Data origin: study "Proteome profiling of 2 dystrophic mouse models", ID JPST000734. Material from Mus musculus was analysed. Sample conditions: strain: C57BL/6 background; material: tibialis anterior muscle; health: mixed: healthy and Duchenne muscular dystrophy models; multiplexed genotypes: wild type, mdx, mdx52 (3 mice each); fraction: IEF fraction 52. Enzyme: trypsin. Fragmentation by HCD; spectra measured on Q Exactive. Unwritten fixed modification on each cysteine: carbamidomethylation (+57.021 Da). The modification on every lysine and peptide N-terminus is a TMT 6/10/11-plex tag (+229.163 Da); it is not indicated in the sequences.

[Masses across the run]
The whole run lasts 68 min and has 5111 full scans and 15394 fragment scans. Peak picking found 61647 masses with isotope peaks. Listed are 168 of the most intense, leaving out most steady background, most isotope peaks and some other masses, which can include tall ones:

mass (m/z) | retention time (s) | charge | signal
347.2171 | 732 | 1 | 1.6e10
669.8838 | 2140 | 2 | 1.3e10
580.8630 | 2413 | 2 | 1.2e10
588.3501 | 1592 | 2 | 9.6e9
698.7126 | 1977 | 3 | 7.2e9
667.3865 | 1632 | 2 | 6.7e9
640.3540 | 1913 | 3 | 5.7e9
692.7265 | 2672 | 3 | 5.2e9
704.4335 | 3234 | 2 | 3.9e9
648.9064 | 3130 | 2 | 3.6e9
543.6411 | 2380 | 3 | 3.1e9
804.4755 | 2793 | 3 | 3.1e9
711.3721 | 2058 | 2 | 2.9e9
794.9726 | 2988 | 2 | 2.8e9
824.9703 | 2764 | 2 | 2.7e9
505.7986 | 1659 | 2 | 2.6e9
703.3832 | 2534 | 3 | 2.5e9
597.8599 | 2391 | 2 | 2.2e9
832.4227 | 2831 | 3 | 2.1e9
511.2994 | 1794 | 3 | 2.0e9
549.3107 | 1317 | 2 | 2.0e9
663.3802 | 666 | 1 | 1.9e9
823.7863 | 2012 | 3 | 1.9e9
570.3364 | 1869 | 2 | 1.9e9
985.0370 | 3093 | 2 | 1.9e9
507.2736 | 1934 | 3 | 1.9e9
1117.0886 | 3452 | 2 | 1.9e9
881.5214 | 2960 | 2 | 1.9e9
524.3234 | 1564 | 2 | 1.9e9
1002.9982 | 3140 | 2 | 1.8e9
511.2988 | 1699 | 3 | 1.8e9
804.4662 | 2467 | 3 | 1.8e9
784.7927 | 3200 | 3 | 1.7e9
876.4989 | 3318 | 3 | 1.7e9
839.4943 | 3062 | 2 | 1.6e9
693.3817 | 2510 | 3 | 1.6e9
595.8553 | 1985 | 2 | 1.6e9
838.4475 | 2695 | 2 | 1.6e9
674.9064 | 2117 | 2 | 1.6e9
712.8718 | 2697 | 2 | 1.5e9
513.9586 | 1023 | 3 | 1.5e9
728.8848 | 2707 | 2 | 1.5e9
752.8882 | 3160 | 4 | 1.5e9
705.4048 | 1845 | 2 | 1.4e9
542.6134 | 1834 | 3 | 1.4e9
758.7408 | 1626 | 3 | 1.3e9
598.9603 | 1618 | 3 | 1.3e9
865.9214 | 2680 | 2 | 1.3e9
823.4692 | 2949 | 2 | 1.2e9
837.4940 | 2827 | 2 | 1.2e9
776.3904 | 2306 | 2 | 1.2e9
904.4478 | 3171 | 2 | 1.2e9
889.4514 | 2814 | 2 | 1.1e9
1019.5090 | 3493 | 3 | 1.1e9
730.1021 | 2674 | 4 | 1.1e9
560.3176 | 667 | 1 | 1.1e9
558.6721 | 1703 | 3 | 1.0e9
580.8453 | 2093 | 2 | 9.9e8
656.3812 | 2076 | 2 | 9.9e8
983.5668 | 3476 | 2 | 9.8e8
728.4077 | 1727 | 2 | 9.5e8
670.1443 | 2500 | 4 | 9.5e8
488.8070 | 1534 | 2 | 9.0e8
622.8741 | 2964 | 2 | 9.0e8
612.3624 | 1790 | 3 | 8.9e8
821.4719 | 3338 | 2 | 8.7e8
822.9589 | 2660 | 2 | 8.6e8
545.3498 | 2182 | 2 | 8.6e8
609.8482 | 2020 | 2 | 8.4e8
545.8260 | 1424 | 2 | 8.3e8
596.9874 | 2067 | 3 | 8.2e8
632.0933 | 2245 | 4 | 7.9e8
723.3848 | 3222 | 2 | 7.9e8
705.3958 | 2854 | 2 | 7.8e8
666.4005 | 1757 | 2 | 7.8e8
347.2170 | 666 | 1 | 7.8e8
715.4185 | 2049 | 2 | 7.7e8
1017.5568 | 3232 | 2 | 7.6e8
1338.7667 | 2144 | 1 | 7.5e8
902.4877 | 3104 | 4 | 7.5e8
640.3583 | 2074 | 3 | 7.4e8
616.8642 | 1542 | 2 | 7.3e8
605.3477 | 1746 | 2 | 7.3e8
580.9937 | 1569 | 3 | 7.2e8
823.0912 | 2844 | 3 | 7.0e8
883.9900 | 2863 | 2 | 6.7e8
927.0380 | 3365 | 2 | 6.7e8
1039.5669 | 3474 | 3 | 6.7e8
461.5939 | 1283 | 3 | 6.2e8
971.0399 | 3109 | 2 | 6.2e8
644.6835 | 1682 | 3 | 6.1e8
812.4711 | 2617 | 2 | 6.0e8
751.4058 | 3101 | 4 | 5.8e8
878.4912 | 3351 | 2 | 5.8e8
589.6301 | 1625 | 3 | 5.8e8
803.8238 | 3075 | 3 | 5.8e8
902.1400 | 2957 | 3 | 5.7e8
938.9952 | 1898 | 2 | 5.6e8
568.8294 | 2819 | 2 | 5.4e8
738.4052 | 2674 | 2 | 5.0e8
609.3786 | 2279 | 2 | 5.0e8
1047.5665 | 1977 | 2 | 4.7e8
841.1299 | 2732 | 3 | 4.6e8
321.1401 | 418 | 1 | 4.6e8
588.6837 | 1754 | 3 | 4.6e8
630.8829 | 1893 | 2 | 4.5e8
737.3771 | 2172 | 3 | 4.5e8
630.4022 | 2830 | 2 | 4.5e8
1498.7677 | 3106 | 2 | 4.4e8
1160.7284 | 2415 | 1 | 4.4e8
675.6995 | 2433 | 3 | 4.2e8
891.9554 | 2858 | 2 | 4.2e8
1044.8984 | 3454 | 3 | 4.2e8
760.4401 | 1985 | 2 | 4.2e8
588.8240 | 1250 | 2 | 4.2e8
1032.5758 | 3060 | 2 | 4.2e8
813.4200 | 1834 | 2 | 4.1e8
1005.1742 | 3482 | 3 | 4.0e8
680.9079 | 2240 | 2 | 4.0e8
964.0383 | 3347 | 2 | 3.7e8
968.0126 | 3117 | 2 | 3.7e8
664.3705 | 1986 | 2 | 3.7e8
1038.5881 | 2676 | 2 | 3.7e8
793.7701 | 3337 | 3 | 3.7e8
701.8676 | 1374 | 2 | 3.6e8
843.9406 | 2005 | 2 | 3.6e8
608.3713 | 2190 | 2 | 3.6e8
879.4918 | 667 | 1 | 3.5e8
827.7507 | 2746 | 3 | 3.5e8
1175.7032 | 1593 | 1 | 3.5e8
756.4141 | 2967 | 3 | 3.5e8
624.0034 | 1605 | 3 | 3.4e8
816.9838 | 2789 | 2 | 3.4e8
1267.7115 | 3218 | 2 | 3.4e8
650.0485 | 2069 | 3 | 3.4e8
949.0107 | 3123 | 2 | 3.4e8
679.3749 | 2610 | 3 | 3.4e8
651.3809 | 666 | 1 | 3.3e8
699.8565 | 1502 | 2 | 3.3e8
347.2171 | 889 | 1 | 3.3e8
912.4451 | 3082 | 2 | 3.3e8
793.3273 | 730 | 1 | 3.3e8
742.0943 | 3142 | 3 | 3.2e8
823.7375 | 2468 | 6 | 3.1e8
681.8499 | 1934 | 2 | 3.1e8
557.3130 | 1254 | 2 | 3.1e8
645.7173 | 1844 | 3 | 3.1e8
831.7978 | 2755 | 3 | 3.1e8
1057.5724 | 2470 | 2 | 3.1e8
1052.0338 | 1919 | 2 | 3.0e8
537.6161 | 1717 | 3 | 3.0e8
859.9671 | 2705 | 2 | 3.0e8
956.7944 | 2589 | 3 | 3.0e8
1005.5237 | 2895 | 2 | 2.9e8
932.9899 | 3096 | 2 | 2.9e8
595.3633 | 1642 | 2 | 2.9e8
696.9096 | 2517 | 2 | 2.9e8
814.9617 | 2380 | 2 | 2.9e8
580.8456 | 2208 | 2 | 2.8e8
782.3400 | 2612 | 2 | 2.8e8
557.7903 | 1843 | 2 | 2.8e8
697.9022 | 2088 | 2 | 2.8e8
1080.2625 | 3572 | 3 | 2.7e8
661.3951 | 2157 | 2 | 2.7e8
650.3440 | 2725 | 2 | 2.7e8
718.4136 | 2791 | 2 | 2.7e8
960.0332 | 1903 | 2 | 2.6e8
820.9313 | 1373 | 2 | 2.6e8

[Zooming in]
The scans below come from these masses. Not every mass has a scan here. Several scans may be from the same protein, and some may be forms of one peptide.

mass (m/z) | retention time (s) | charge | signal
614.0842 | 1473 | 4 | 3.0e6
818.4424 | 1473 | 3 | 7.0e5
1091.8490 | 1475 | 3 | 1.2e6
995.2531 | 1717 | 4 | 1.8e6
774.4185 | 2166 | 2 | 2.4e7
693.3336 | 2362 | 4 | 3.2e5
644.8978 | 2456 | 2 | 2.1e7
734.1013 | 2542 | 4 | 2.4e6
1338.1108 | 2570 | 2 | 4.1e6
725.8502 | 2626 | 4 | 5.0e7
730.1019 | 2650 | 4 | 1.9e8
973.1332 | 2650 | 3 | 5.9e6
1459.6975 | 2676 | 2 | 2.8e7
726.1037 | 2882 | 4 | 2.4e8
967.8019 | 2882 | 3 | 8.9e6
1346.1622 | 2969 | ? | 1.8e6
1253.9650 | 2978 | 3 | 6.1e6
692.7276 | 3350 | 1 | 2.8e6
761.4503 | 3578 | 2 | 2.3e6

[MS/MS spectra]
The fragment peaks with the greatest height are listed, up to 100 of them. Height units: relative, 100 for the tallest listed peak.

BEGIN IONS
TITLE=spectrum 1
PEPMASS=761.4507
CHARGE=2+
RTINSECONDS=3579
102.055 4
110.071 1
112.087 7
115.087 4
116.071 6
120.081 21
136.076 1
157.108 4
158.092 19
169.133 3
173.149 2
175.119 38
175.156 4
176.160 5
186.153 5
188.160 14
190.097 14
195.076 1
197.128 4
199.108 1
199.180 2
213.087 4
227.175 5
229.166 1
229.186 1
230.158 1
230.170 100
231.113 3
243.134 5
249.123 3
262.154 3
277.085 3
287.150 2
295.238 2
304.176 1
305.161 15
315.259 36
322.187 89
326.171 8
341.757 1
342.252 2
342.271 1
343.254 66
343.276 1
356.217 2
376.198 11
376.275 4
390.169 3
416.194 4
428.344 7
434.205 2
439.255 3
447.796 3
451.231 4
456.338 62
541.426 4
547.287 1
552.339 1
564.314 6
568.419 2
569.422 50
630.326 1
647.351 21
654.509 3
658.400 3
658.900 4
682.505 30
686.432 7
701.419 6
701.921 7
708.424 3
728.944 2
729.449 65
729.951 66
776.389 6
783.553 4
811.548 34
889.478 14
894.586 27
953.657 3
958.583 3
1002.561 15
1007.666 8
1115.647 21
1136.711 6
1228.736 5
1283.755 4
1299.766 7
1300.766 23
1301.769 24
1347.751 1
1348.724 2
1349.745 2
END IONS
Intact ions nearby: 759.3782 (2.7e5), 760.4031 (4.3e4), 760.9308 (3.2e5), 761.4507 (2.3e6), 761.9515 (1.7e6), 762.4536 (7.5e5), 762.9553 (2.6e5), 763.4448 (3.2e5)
Fragment matches: y1+ (175.119), y2+ (322.187), y3+ (451.231), y4+ (564.314), b1+ (343.254), b2+ (456.338), b3+ (569.422), b4+ (682.505), b5+ (811.548), b6+ (958.583), y1-H2O+ (157.108), y1-NH3+ (158.092), y2-H2O+ (304.176), y2-NH3+ (305.161), y3-NH3+ (434.205), y4-NH3+ (547.287), y5-CH4SO+ (647.351), y6-CH4SO+ (776.389), y7-CH4SO+ (889.478), y8-CH4SO+ (1002.561), y9-CH4SO+ (1115.647), b6-CH4SO+ (894.586), b7-CH4SO+ (1007.666), b8-CH4SO+ (1136.711), a1+ (315.259), a2+ (428.344), a3+ (541.426), a4+ (654.509), a5+ (783.553), parent-CH4SO++ (729.449), internal-LL-CO (199.180), internal-LL (227.175), internal-LE (243.134), internal-EM[Oxidation] (277.085), internal-LLE (356.217), internal-LEM[Oxidation] (390.169), immonium E (102.055), immonium R-NH3 (112.087), immonium F (120.081), cleaved tag (230.170), parent-CH4SO++ isotope (729.951)
Putative peptide: LLLLEM[Oxidation]IEFR
Confidence: firm
Next best: nothing close

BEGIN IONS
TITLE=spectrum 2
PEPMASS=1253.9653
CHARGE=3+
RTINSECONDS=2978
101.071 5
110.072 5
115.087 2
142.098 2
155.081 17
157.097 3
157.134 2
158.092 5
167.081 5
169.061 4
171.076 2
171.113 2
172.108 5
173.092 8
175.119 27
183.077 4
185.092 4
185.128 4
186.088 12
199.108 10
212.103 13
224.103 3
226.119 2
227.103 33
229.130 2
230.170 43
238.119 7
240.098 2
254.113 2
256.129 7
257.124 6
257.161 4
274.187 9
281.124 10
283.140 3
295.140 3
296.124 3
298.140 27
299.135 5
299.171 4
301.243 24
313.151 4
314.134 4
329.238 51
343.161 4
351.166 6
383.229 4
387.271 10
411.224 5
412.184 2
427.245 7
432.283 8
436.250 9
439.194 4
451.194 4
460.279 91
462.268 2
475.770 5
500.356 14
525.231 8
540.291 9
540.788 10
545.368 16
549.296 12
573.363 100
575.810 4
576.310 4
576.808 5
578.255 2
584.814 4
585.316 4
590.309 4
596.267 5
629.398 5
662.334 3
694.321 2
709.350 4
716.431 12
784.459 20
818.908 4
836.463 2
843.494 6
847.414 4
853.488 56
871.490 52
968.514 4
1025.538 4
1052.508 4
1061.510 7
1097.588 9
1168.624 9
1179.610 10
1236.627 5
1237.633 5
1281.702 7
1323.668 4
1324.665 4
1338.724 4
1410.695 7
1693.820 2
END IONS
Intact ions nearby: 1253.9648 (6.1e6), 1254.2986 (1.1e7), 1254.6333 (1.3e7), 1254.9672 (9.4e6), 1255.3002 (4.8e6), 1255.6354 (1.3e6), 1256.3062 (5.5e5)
Fragment matches: y1+ (175.119), y2+ (274.187), y3+ (387.271), y4+ (500.356), y5+ (629.398), y6+ (716.431), y7+ (853.488), y7++ (427.245), y8+ (968.514), y9+ (1025.538), y11+ (1179.610), y11++ (590.309), y12+ (1236.627), y13+ (1323.668), y13++ (662.334), y14+ (1410.695), y23++ (1061.510), b1+ (329.238), b2+ (460.279), b3+ (573.363), b5+ (784.459), b6+ (871.490), b8+ (1097.588), b9+ (1168.624), b10+ (1281.702), b11+ (1338.724), y1-NH3+ (158.092), y2-NH3+ (257.161), y7-NH3+ (836.463), y23-H2O++ (1052.508), a1+ (301.243), a2+ (432.283), a3+ (545.368), a6+ (843.494), internal-PG (155.081), internal-SP-CO (157.097), internal-AL-CO (157.134), internal-SP-H2O (167.081), internal-LG (171.113), internal-AT (173.092), internal-SP (185.092), internal-AL (185.128), internal-GQ (186.088), internal-TP (199.108), internal-PN (212.103), internal-PGA (226.119), internal-PE (227.103), internal-TPG-H2O (238.119), internal-TPG (256.129), internal-GQA (257.124), internal-PNS-H2O (281.124), internal-GPGA (283.140), internal-SPE-H2O (296.124), internal-PEA (298.140), internal-PNS (299.135), internal-LGQ (299.171), internal-PGAS (313.151), internal-SPE (314.134), internal-PGTS (343.161), internal-PEAL (411.224), internal-PNSPE (525.231), internal-PNSPEA (596.267), immonium Q (101.071), immonium H (110.072), cleaved tag (230.170), y12+ isotope (1237.633), y13+ isotope (1324.665)
Putative peptide: VMLPNSPEALGQATPGTSSGPGASSGPGGDHSELIVR
Confidence: firm
Next best: nothing close

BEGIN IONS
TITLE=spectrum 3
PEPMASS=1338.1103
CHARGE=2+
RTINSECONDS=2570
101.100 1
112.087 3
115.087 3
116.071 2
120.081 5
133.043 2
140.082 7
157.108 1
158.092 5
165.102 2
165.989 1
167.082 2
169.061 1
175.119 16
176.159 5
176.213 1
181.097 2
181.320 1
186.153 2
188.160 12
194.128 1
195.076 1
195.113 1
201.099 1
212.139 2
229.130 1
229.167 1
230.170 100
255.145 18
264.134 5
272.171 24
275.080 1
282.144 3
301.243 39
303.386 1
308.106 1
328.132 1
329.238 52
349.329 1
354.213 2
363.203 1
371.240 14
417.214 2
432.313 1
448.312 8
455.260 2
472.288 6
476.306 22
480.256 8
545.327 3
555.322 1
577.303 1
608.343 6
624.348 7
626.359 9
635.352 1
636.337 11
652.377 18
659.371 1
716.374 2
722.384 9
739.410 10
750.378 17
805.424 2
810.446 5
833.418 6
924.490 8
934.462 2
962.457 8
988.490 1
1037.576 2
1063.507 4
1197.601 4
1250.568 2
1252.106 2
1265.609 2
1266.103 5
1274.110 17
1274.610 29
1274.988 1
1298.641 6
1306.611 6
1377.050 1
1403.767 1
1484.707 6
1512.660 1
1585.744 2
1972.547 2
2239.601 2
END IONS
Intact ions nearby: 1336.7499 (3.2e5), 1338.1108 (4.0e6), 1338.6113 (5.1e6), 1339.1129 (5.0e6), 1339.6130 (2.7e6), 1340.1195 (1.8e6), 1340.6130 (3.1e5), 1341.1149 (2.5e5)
Fragment matches: y1+ (175.119), y2+ (272.171), y3+ (371.240), y4+ (472.288), y6+ (716.374), y9+ (988.490), b1+ (329.238), b2+ (476.306), b3+ (636.337), b4+ (750.378), y1-H2O+ (157.108), y1-NH3+ (158.092), y2-NH3+ (255.145), y3-NH3+ (354.213), y4-NH3+ (455.260), y5-CH4SO+ (555.322), y6-CH4SO+ (652.377), y7-CH4SO+ (739.410), y8-CH4SO+ (810.446), y9-CH4SO+ (924.490), y10-CH4SO+ (1037.576), y11-CH4SO+ (1197.601), y14-CH4SO+ (1484.707), b5-CH4SO+ (833.418), b6-CH4SO+ (962.457), b7-CH4SO+ (1063.507), a1+ (301.243), a2+ (448.312), a3+ (608.343), a4+ (722.384), internal-CN (275.080), internal-FC (308.106), immonium R-NH3 (112.087), immonium F (120.081), immonium C(cam) (133.043), cleaved tag (230.170)
Putative peptide: VFCNM[Oxidation]ETGETCINASPM[Oxidation]TVPR
Confidence: firm
Next best: nothing close

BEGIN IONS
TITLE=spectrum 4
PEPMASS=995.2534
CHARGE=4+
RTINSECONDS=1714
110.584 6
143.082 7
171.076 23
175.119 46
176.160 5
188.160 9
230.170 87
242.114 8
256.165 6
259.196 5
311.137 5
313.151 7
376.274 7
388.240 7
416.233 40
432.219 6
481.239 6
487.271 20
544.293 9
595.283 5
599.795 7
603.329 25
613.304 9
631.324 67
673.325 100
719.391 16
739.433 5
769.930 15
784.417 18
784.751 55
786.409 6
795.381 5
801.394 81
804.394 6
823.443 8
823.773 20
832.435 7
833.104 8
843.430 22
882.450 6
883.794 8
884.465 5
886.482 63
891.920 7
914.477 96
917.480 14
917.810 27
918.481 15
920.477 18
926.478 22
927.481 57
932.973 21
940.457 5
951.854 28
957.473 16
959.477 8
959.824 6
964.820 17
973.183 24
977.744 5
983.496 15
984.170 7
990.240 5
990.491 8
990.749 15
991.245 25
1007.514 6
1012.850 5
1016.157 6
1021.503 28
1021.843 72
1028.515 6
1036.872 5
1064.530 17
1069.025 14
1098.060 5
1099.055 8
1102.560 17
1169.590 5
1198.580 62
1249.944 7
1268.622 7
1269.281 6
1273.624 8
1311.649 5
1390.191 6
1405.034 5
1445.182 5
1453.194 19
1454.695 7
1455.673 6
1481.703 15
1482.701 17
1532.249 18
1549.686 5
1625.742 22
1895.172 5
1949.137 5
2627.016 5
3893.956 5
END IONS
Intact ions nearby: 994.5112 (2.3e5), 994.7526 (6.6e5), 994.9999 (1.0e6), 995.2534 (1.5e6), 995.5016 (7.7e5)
Fragment matches: y1+ (175.119), y4+ (432.219), y7+ (673.325), y8+ (786.409), y9+ (843.430), y10+ (957.473), y11+ (1028.515), y13+ (1198.580), y13++ (599.795), y16+ (1481.703), y18+ (1625.742), b2+ (416.233), b3+ (487.271), b4+ (544.293), b5+ (631.324), b7+ (801.394), b8+ (914.477), b20+++ (833.104), b22+++ (884.465), b23+++ (927.481), b25+++ (984.170), b29+++ (1102.560), y21-H2O++ (1069.025), a1+ (259.196), a2+ (388.240), a5+ (603.329), a8+ (886.482), parent-H2O++++ (990.749), internal-AA (143.082), internal-P[Oxidation]G (171.076), internal-GSP (242.114), internal-P[Oxidation]GAA (313.151), cleaved tag (230.170), y16+ isotope (1482.701)
Putative peptide: GEAGSP[Oxidation]GIPGPKGEDGKDGSPGEP[Oxidation]GANGLP[Oxidation]GAAGER
Confidence: tentative
Next best: nothing close

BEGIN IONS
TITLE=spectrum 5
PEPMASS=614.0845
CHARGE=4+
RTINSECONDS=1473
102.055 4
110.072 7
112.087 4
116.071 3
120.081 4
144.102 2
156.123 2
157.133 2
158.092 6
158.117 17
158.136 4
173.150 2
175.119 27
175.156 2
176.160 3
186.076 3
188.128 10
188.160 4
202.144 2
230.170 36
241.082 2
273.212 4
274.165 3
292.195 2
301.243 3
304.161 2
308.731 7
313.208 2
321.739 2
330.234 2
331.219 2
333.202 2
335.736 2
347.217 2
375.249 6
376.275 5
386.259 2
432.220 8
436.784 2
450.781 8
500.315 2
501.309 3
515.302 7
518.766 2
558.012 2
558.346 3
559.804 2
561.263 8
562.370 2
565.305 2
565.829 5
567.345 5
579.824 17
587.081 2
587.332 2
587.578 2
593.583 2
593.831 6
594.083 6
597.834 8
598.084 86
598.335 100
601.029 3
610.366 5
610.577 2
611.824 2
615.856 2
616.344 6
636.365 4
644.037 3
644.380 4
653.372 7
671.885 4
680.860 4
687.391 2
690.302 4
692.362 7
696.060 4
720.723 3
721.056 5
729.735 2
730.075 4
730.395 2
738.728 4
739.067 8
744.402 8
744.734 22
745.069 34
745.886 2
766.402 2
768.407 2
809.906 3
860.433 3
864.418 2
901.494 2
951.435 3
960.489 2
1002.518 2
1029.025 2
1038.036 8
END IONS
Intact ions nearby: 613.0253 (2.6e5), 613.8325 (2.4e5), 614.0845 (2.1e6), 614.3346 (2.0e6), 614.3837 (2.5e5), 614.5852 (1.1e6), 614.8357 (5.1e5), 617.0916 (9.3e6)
Fragment matches: y1+ (175.119), y2+ (304.161), y3+ (432.220), y4+ (561.263), y5+ (690.302), y7++ (559.804), y8++ (616.344), y9++ (680.860), y11++ (809.906), y12++ (860.433), b6++ (611.824), y1-NH3+ (158.092), parent-CH4SO++++ (598.084), immonium E (102.055), immonium R-NH3 (112.087), cleaved tag (230.170), parent-CH4SO++++ isotope (598.335)
Putative peptide: M[Oxidation]KTEEELAKEEQER
Confidence: good
Next best: nothing close

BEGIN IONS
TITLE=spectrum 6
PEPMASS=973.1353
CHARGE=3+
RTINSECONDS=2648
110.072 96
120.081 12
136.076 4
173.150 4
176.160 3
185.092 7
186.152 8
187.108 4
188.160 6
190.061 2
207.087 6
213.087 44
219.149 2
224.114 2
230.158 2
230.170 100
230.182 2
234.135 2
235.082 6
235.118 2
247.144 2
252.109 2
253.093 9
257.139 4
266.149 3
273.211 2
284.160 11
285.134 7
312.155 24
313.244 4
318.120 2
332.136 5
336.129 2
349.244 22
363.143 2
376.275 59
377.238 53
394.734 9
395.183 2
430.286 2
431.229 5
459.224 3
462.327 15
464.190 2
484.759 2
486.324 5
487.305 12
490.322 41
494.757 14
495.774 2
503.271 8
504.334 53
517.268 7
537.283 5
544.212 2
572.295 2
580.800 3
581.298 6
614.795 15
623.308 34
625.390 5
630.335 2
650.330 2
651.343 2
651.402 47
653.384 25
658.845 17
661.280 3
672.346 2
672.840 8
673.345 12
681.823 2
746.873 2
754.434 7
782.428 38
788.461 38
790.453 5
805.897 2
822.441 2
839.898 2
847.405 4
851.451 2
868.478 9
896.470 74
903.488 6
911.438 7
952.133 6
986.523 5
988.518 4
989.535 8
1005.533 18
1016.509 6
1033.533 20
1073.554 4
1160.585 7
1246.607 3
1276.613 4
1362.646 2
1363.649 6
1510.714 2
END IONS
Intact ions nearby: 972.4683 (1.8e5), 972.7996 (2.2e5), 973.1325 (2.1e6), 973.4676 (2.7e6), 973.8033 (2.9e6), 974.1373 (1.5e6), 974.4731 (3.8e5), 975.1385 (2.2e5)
Fragment matches: y1+ (376.275), y2+ (504.334), y3+ (651.402), y4+ (788.461), y4++ (394.734), y5+ (903.488), b1+ (377.238), b2+ (490.322), b3+ (653.384), b4+ (782.428), b5+ (896.470), b6+ (1033.533), b6++ (517.268), b8++ (623.308), b9++ (672.840), b12++ (847.405), y2-H2O+ (486.324), y2-NH3+ (487.305), y6-CH4SO+ (986.523), y7-CH4SO+ (1073.554), y8-CH4SO+ (1160.585), y10-CH4SO+ (1362.646), b6-NH3+ (1016.509), b8-NH3++ (614.795), a1+ (349.244), a2+ (462.327), a3+ (625.390), a4+ (754.434), a5+ (868.478), a6+ (1005.533), internal-PD-CO (185.092), internal-PD (213.087), internal-VF-CO (219.149), internal-NH-CO (224.114), internal-HP (235.118), internal-VF (247.144), internal-NH (252.109), internal-DH (253.093), internal-HF-CO (257.139), internal-HF (285.134), internal-PDV (312.155), internal-PDVF (459.224), internal-NHPD (464.190), internal-YENH (544.212), internal-PDVFSD (661.280), immonium H (110.072), immonium F (120.081), immonium Y (136.076), cleaved tag (230.170), b9++ isotope (673.345)
Putative peptide: FIYENHPDVFSDSSM[Oxidation]DHFQK
Confidence: firm
Next best: nothing close

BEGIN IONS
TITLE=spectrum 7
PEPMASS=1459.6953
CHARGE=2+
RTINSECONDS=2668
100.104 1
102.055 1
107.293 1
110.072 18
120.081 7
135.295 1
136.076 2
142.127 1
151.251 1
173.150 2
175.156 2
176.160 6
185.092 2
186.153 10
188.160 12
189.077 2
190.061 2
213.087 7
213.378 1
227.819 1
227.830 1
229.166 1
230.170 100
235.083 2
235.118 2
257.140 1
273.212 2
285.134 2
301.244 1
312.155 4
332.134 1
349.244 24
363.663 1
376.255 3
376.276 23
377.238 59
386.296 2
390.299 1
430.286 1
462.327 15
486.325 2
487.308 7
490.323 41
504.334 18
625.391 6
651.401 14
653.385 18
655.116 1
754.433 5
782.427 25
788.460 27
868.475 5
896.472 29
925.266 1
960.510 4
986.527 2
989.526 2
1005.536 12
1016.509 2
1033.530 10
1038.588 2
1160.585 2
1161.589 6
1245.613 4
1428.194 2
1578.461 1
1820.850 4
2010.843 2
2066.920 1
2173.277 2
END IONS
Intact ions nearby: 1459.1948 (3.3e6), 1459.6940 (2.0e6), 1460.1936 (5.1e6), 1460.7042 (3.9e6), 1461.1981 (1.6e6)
Fragment matches: y1+ (376.276), y2+ (504.334), y3+ (651.401), y4+ (788.460), b1+ (377.238), b2+ (490.323), b3+ (653.385), b4+ (782.427), b5+ (896.472), b6+ (1033.530), b8+ (1245.613), y2-H2O+ (486.325), y2-NH3+ (487.308), y6-CH4SO+ (986.527), y8-CH4SO+ (1160.585), b6-NH3+ (1016.509), a1+ (349.244), a2+ (462.327), a3+ (625.391), a4+ (754.433), a5+ (868.475), a6+ (1005.536), internal-PD-CO (185.092), internal-PD (213.087), internal-HP (235.118), internal-HF-CO (257.140), internal-HF (285.134), internal-PDV (312.155), immonium E (102.055), immonium H (110.072), immonium F (120.081), immonium Y (136.076), cleaved tag (230.170), y8-CH4SO+ isotope (1161.589)
Putative peptide: FIYENHPDVFSDSSM[Oxidation]DHFQK with an M+1 precursor
Confidence: firm
Next best: nothing close

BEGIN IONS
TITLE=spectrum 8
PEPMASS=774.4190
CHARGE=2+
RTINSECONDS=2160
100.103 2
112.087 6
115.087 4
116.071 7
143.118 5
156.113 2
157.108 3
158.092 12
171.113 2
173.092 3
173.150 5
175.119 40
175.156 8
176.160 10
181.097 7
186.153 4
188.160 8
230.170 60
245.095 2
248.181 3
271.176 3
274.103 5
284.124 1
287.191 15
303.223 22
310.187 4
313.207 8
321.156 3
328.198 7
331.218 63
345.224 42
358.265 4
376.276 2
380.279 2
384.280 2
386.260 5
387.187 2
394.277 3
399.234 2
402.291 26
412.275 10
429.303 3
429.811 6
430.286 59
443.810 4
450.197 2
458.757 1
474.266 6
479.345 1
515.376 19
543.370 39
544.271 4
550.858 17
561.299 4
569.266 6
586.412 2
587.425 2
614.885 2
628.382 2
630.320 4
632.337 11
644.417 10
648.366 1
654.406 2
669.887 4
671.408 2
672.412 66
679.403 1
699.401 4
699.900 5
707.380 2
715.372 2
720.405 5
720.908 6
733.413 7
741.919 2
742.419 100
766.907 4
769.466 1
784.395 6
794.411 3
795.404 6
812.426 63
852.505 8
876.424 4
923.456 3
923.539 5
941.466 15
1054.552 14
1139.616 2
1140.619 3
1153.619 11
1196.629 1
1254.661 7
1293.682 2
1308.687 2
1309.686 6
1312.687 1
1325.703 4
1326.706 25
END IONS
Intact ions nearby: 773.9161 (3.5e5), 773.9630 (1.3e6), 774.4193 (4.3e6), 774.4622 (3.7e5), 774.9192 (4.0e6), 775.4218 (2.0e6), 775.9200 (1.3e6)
Fragment matches: y1+ (175.119), y3+ (345.224), y4+ (474.266), y5+ (561.299), y6+ (632.337), y8+ (876.424), b1+ (331.218), b2+ (430.286), b3+ (543.370), b4+ (672.412), b5+ (769.466), y1-H2O+ (157.108), y1-NH3+ (158.092), y2-NH3+ (271.176), y3-NH3+ (328.198), y5-NH3+ (544.271), y7-CH4SO+ (715.372), y8-CH4SO+ (812.426), y9-CH4SO+ (941.466), y10-CH4SO+ (1054.552), y11-CH4SO+ (1153.619), b2-H2O+ (412.275), b4-H2O+ (654.406), b6-CH4SO+ (852.505), b7-CH4SO+ (923.539), b9-CH4SO+ (1139.616), b10-CH4SO+ (1196.629), a1+ (303.223), a2+ (402.291), a3+ (515.376), a4+ (644.417), parent-CH4SO++ (742.419), internal-GL-CO (143.118), internal-GL (171.113), internal-PM[Oxidation] (245.095), internal-SEG (274.103), internal-SEGL (387.187), immonium R-NH3 (112.087), cleaved tag (230.170)
Putative peptide: TVIEPM[Oxidation]ASEGLR
Confidence: firm
Next best: nothing close

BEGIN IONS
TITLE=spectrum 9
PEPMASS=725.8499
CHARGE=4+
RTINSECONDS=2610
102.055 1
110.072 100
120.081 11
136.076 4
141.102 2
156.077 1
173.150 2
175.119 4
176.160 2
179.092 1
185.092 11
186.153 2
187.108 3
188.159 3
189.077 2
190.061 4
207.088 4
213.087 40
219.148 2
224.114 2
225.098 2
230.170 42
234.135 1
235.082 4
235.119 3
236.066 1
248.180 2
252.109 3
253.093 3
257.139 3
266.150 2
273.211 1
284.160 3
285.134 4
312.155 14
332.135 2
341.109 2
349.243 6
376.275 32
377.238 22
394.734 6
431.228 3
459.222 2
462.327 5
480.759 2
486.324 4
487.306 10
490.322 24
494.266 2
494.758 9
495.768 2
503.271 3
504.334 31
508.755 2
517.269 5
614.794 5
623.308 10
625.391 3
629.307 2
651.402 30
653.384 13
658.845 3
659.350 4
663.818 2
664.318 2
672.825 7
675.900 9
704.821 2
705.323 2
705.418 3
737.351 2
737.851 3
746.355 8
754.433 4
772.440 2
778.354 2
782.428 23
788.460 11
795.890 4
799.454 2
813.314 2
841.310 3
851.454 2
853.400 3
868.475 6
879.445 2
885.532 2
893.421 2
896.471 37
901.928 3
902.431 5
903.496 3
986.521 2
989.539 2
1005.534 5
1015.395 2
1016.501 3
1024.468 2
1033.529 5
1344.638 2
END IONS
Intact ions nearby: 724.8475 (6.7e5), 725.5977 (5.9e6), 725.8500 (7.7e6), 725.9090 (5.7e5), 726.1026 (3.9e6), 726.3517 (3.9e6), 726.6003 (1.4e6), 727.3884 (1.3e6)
Fragment matches: none made
Putative peptide: not identified

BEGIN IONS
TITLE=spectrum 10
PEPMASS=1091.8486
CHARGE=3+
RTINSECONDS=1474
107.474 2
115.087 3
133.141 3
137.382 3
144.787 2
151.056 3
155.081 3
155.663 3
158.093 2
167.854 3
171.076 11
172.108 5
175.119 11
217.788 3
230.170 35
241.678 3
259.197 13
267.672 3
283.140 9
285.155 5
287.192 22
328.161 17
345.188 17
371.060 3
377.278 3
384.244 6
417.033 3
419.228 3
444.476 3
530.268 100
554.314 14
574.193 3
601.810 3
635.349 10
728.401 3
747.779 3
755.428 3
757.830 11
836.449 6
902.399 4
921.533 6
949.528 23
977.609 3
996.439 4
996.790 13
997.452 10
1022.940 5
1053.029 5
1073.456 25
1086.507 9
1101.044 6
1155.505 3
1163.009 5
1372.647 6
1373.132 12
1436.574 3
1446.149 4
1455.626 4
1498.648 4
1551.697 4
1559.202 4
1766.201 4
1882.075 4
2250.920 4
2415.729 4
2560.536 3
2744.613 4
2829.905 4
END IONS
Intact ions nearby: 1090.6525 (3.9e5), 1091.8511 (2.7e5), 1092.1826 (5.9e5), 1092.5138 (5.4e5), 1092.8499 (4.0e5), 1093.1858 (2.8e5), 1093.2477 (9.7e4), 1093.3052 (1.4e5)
Fragment matches: y1+ (175.119), y3+ (345.188), y5+ (530.268), y9+ (902.399), y11+ (1073.456), y15++ (757.830), y24++ (1163.009), b1+ (287.192), b2+ (384.244), b4+ (554.314), b7+ (836.449), b8+ (949.528), b21++ (1101.044), b27++ (1372.647), y1-NH3+ (158.093), y3-NH3+ (328.161), a1+ (259.197), a8+ (921.533), internal-GP (155.081), internal-P[Oxidation]G (171.076), internal-GPQ (283.140), cleaved tag (230.170)
Putative peptide: GPP[Oxidation]GPQGLP[Oxidation]GQPGTAGEP[Oxidation]GRDGNP[Oxidation]GSDGQP[Oxidation]GR
Confidence: speculative
Next best: GPP[Oxidation]GPQGLPGQP[Oxidation]GTAGEP[Oxidation]GRDGNP[Oxidation]GSDGQP[Oxidation]GR, speculative
Same sequence; the site is what is uncertain.

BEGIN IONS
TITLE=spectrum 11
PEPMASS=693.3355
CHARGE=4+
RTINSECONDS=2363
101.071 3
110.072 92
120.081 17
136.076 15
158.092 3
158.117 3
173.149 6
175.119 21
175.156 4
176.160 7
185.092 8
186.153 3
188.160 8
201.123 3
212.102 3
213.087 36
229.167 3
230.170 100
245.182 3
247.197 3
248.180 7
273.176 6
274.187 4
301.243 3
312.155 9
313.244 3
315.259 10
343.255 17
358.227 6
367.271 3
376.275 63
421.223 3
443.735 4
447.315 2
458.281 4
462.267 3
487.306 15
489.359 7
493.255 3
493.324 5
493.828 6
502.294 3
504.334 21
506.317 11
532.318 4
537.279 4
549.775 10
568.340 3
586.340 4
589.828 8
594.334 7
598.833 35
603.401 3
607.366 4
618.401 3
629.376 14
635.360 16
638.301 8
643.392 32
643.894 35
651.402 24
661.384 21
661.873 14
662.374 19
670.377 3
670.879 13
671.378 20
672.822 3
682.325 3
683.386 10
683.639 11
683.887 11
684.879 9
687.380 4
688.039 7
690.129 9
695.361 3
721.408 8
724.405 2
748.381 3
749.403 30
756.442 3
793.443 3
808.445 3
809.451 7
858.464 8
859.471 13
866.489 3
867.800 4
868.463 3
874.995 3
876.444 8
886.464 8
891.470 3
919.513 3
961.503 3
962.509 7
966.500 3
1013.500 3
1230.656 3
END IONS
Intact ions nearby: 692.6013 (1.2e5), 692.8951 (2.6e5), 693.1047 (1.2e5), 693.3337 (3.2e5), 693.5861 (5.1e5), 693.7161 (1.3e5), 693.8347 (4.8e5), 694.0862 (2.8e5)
Against scan 6, the neutral mass is about 147.07 Da lighter. Shared peaks include scan 6's y1+, y2+ and y3+. Moved by the same mass: scan 6's b2+ to 343.255 (b1+ here), b3+ to 506.317 (b2+ here), b4+ to 635.360 (b3+ here), b5+ to 749.403 (b4+ here), b6+ to 886.464 (b5+ here).
Fragment matches: y1+ (376.275), y2+ (504.334), y3+ (651.402), b1+ (343.255), b2+ (506.317), b3+ (635.360), b4+ (749.403), b5+ (886.464), b5++ (443.735), b7++ (549.775), y2-NH3+ (487.306), a1+ (315.259), a3+ (607.366), a4+ (721.408), a5+ (858.464), internal-PDV (312.155), immonium Q (101.071), immonium H (110.072), immonium F (120.081), immonium Y (136.076), cleaved tag (230.170)
Putative peptide: IYENHPDVFSDSSM[Oxidation]DHFQK
Confidence: good
Next best: IYENHPDVFSDSSMDH[Oxidation]FQK, speculative
Same sequence; the site is what is uncertain.

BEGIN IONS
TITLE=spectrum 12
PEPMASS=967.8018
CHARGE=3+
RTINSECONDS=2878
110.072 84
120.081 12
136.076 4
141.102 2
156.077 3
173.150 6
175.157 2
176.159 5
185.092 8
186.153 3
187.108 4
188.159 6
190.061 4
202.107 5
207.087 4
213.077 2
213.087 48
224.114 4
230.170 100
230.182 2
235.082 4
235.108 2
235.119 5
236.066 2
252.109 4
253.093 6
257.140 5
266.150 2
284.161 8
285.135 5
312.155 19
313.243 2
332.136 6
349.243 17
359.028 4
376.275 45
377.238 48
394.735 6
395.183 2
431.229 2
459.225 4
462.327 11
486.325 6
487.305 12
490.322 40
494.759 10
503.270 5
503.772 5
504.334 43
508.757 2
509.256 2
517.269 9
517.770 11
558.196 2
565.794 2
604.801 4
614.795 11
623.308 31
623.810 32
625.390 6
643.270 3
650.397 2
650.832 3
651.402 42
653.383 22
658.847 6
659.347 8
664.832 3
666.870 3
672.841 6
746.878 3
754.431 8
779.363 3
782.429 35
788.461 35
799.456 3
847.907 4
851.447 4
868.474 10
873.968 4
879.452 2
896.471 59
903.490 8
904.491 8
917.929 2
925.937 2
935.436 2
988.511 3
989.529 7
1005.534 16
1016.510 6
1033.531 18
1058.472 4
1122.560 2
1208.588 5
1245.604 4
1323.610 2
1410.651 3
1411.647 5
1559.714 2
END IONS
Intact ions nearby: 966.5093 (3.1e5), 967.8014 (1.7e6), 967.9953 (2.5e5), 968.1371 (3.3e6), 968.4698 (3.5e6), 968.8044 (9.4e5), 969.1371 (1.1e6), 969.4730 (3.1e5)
Compared with scan 6, this peptide measures about 16.00 Da lighter. The peaks in common include scan 6's b8++, b9++, y1+, y2+, y3+, y4+, y4++ and y5+.
Fragment matches: y1+ (376.275), y2+ (504.334), y3+ (651.402), y4+ (788.461), y4++ (394.735), y5+ (903.490), y6++ (517.770), y8+ (1208.588), y8++ (604.801), y9+ (1323.610), y10+ (1410.651), y11++ (779.363), b1+ (377.238), b2+ (490.322), b3+ (653.383), b4+ (782.429), b5+ (896.471), b6+ (1033.531), b6++ (517.269), b7++ (565.794), b8+ (1245.604), b8++ (623.308), b9++ (672.841), y2-H2O+ (486.325), y2-NH3+ (487.305), y6-NH3++ (509.256), b5-NH3+ (879.452), b6-NH3+ (1016.510), b6-NH3++ (508.757), b8-NH3++ (614.795), a1+ (349.243), a2+ (462.327), a3+ (625.390), a4+ (754.431), a5+ (868.474), a6+ (1005.534), internal-PD-CO (185.092), internal-PD (213.087), internal-NH-CO (224.114), internal-FS (235.108), internal-HP (235.119), internal-NH (252.109), internal-DH (253.093), internal-HF-CO (257.140), internal-HF (285.135), internal-PDV (312.155), internal-PDVF (459.225), immonium H (110.072), immonium F (120.081), immonium Y (136.076), cleaved tag (230.170), b8++ isotope (623.810), y5+ isotope (904.491), y10+ isotope (1411.647)
Putative peptide: FIYENHPDVFSDSSMDHFQK
Confidence: firm
Next best: nothing close

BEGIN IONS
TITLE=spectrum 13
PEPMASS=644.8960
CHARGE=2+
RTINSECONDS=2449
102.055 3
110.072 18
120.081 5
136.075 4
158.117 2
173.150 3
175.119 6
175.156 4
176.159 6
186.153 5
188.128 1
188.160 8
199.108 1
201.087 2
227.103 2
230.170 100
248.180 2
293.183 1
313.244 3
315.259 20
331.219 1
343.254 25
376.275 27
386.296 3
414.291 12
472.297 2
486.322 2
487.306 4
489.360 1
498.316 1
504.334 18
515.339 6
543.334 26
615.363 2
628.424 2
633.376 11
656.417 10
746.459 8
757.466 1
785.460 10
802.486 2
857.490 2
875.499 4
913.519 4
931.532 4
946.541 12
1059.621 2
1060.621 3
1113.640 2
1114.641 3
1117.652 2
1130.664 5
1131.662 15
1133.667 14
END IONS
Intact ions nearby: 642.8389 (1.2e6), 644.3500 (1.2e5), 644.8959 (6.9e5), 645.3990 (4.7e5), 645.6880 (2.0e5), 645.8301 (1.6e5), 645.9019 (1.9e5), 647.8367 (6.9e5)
Fragment matches: y1+ (376.275), y2+ (504.334), y3+ (633.376), y4+ (746.459), y5+ (875.499), y6+ (946.541), b1+ (343.254), b2+ (414.291), b3+ (543.334), b4+ (656.417), b5+ (785.460), b6+ (913.519), y2-H2O+ (486.322), y2-NH3+ (487.306), y3-H2O+ (615.363), y5-H2O+ (857.490), a1+ (315.259), a2+ (386.296), a3+ (515.339), a4+ (628.424), a5+ (757.466), internal-AE (201.087), immonium E (102.055), cleaved tag (230.170)
Putative peptide: LAELEQK
Confidence: firm
Next best: nothing close

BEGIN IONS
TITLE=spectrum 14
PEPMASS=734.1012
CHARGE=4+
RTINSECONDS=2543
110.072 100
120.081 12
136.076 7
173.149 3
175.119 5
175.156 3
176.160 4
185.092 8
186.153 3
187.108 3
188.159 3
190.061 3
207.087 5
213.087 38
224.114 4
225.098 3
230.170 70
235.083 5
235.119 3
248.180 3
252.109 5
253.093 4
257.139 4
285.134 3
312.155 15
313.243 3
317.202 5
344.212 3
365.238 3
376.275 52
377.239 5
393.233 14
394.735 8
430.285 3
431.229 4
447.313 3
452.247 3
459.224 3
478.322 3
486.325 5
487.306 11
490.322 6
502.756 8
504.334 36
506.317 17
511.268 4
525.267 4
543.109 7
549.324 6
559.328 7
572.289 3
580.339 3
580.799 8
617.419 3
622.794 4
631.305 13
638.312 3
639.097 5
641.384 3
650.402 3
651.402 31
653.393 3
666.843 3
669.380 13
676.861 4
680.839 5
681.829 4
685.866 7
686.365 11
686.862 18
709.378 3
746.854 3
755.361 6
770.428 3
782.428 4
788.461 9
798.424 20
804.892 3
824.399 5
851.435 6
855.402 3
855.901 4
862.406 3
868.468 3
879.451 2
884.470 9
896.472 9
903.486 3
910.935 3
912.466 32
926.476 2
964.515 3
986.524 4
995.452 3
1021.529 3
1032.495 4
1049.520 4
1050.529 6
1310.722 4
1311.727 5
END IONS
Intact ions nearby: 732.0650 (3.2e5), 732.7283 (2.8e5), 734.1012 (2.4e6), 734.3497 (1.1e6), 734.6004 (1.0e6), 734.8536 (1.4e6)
Fragment matches: none made
Putative peptide: no peptide assigned

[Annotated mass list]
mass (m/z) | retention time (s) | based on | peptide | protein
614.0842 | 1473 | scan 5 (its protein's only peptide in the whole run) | M[Oxidation]KTEEELAKEEQER | Nop14 (rests on one peptide)
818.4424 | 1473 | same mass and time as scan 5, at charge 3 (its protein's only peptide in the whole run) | M[Oxidation]KTEEELAKEEQER | Nop14 (rests on one peptide)
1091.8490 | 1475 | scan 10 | GPP[Oxidation]GPQGLP[Oxidation]GQPGTAGEP[Oxidation]GRDGNP[Oxidation]GSDGQP[Oxidation]GR (only a guess) | Col3a1, if the peptide is right
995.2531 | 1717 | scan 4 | GEAGSP[Oxidation]GIPGPKGEDGKDGSPGEP[Oxidation]GANGLP[Oxidation]GAAGER (only a guess) | Col3a1, if the peptide is right
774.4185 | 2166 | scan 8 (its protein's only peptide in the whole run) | TVIEPM[Oxidation]ASEGLR | Atp2b1 (rests on one peptide)
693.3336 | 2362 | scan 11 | IYENHPDVFSDSSM[Oxidation]DHFQK (site uncertain) | Myoz1
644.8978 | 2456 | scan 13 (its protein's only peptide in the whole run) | LAELEQK | Ccpg1 (or a close relative) (rests on one peptide)
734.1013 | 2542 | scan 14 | no label | -
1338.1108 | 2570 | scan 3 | VFCNM[Oxidation]ETGETCINASPM[Oxidation]TVPR | Col3a1
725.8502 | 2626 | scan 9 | no label | -
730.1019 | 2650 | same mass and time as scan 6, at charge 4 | FIYENHPDVFSDSSM[Oxidation]DHFQK | Myoz1
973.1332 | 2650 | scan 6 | FIYENHPDVFSDSSM[Oxidation]DHFQK | Myoz1
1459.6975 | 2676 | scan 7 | FIYENHPDVFSDSSM[Oxidation]DHFQK with an M+1 precursor | Myoz1
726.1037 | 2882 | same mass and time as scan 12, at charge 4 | FIYENHPDVFSDSSMDHFQK | Myoz1
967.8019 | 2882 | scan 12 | FIYENHPDVFSDSSMDHFQK | Myoz1
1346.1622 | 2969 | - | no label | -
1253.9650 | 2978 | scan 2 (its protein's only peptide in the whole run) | VMLPNSPEALGQATPGTSSGPGASSGPGGDHSELIVR | Eef1d (rests on one peptide)
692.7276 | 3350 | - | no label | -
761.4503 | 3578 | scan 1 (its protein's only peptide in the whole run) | LLLLEM[Oxidation]IEFR | Mif4gd (rests on one peptide)

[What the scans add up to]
- Scans 6, 7, 11 and 12: 2 peptides of Myozenin-1 (Myoz1, Q9JK37). These scans cover residues 70-89 of its 296 residues.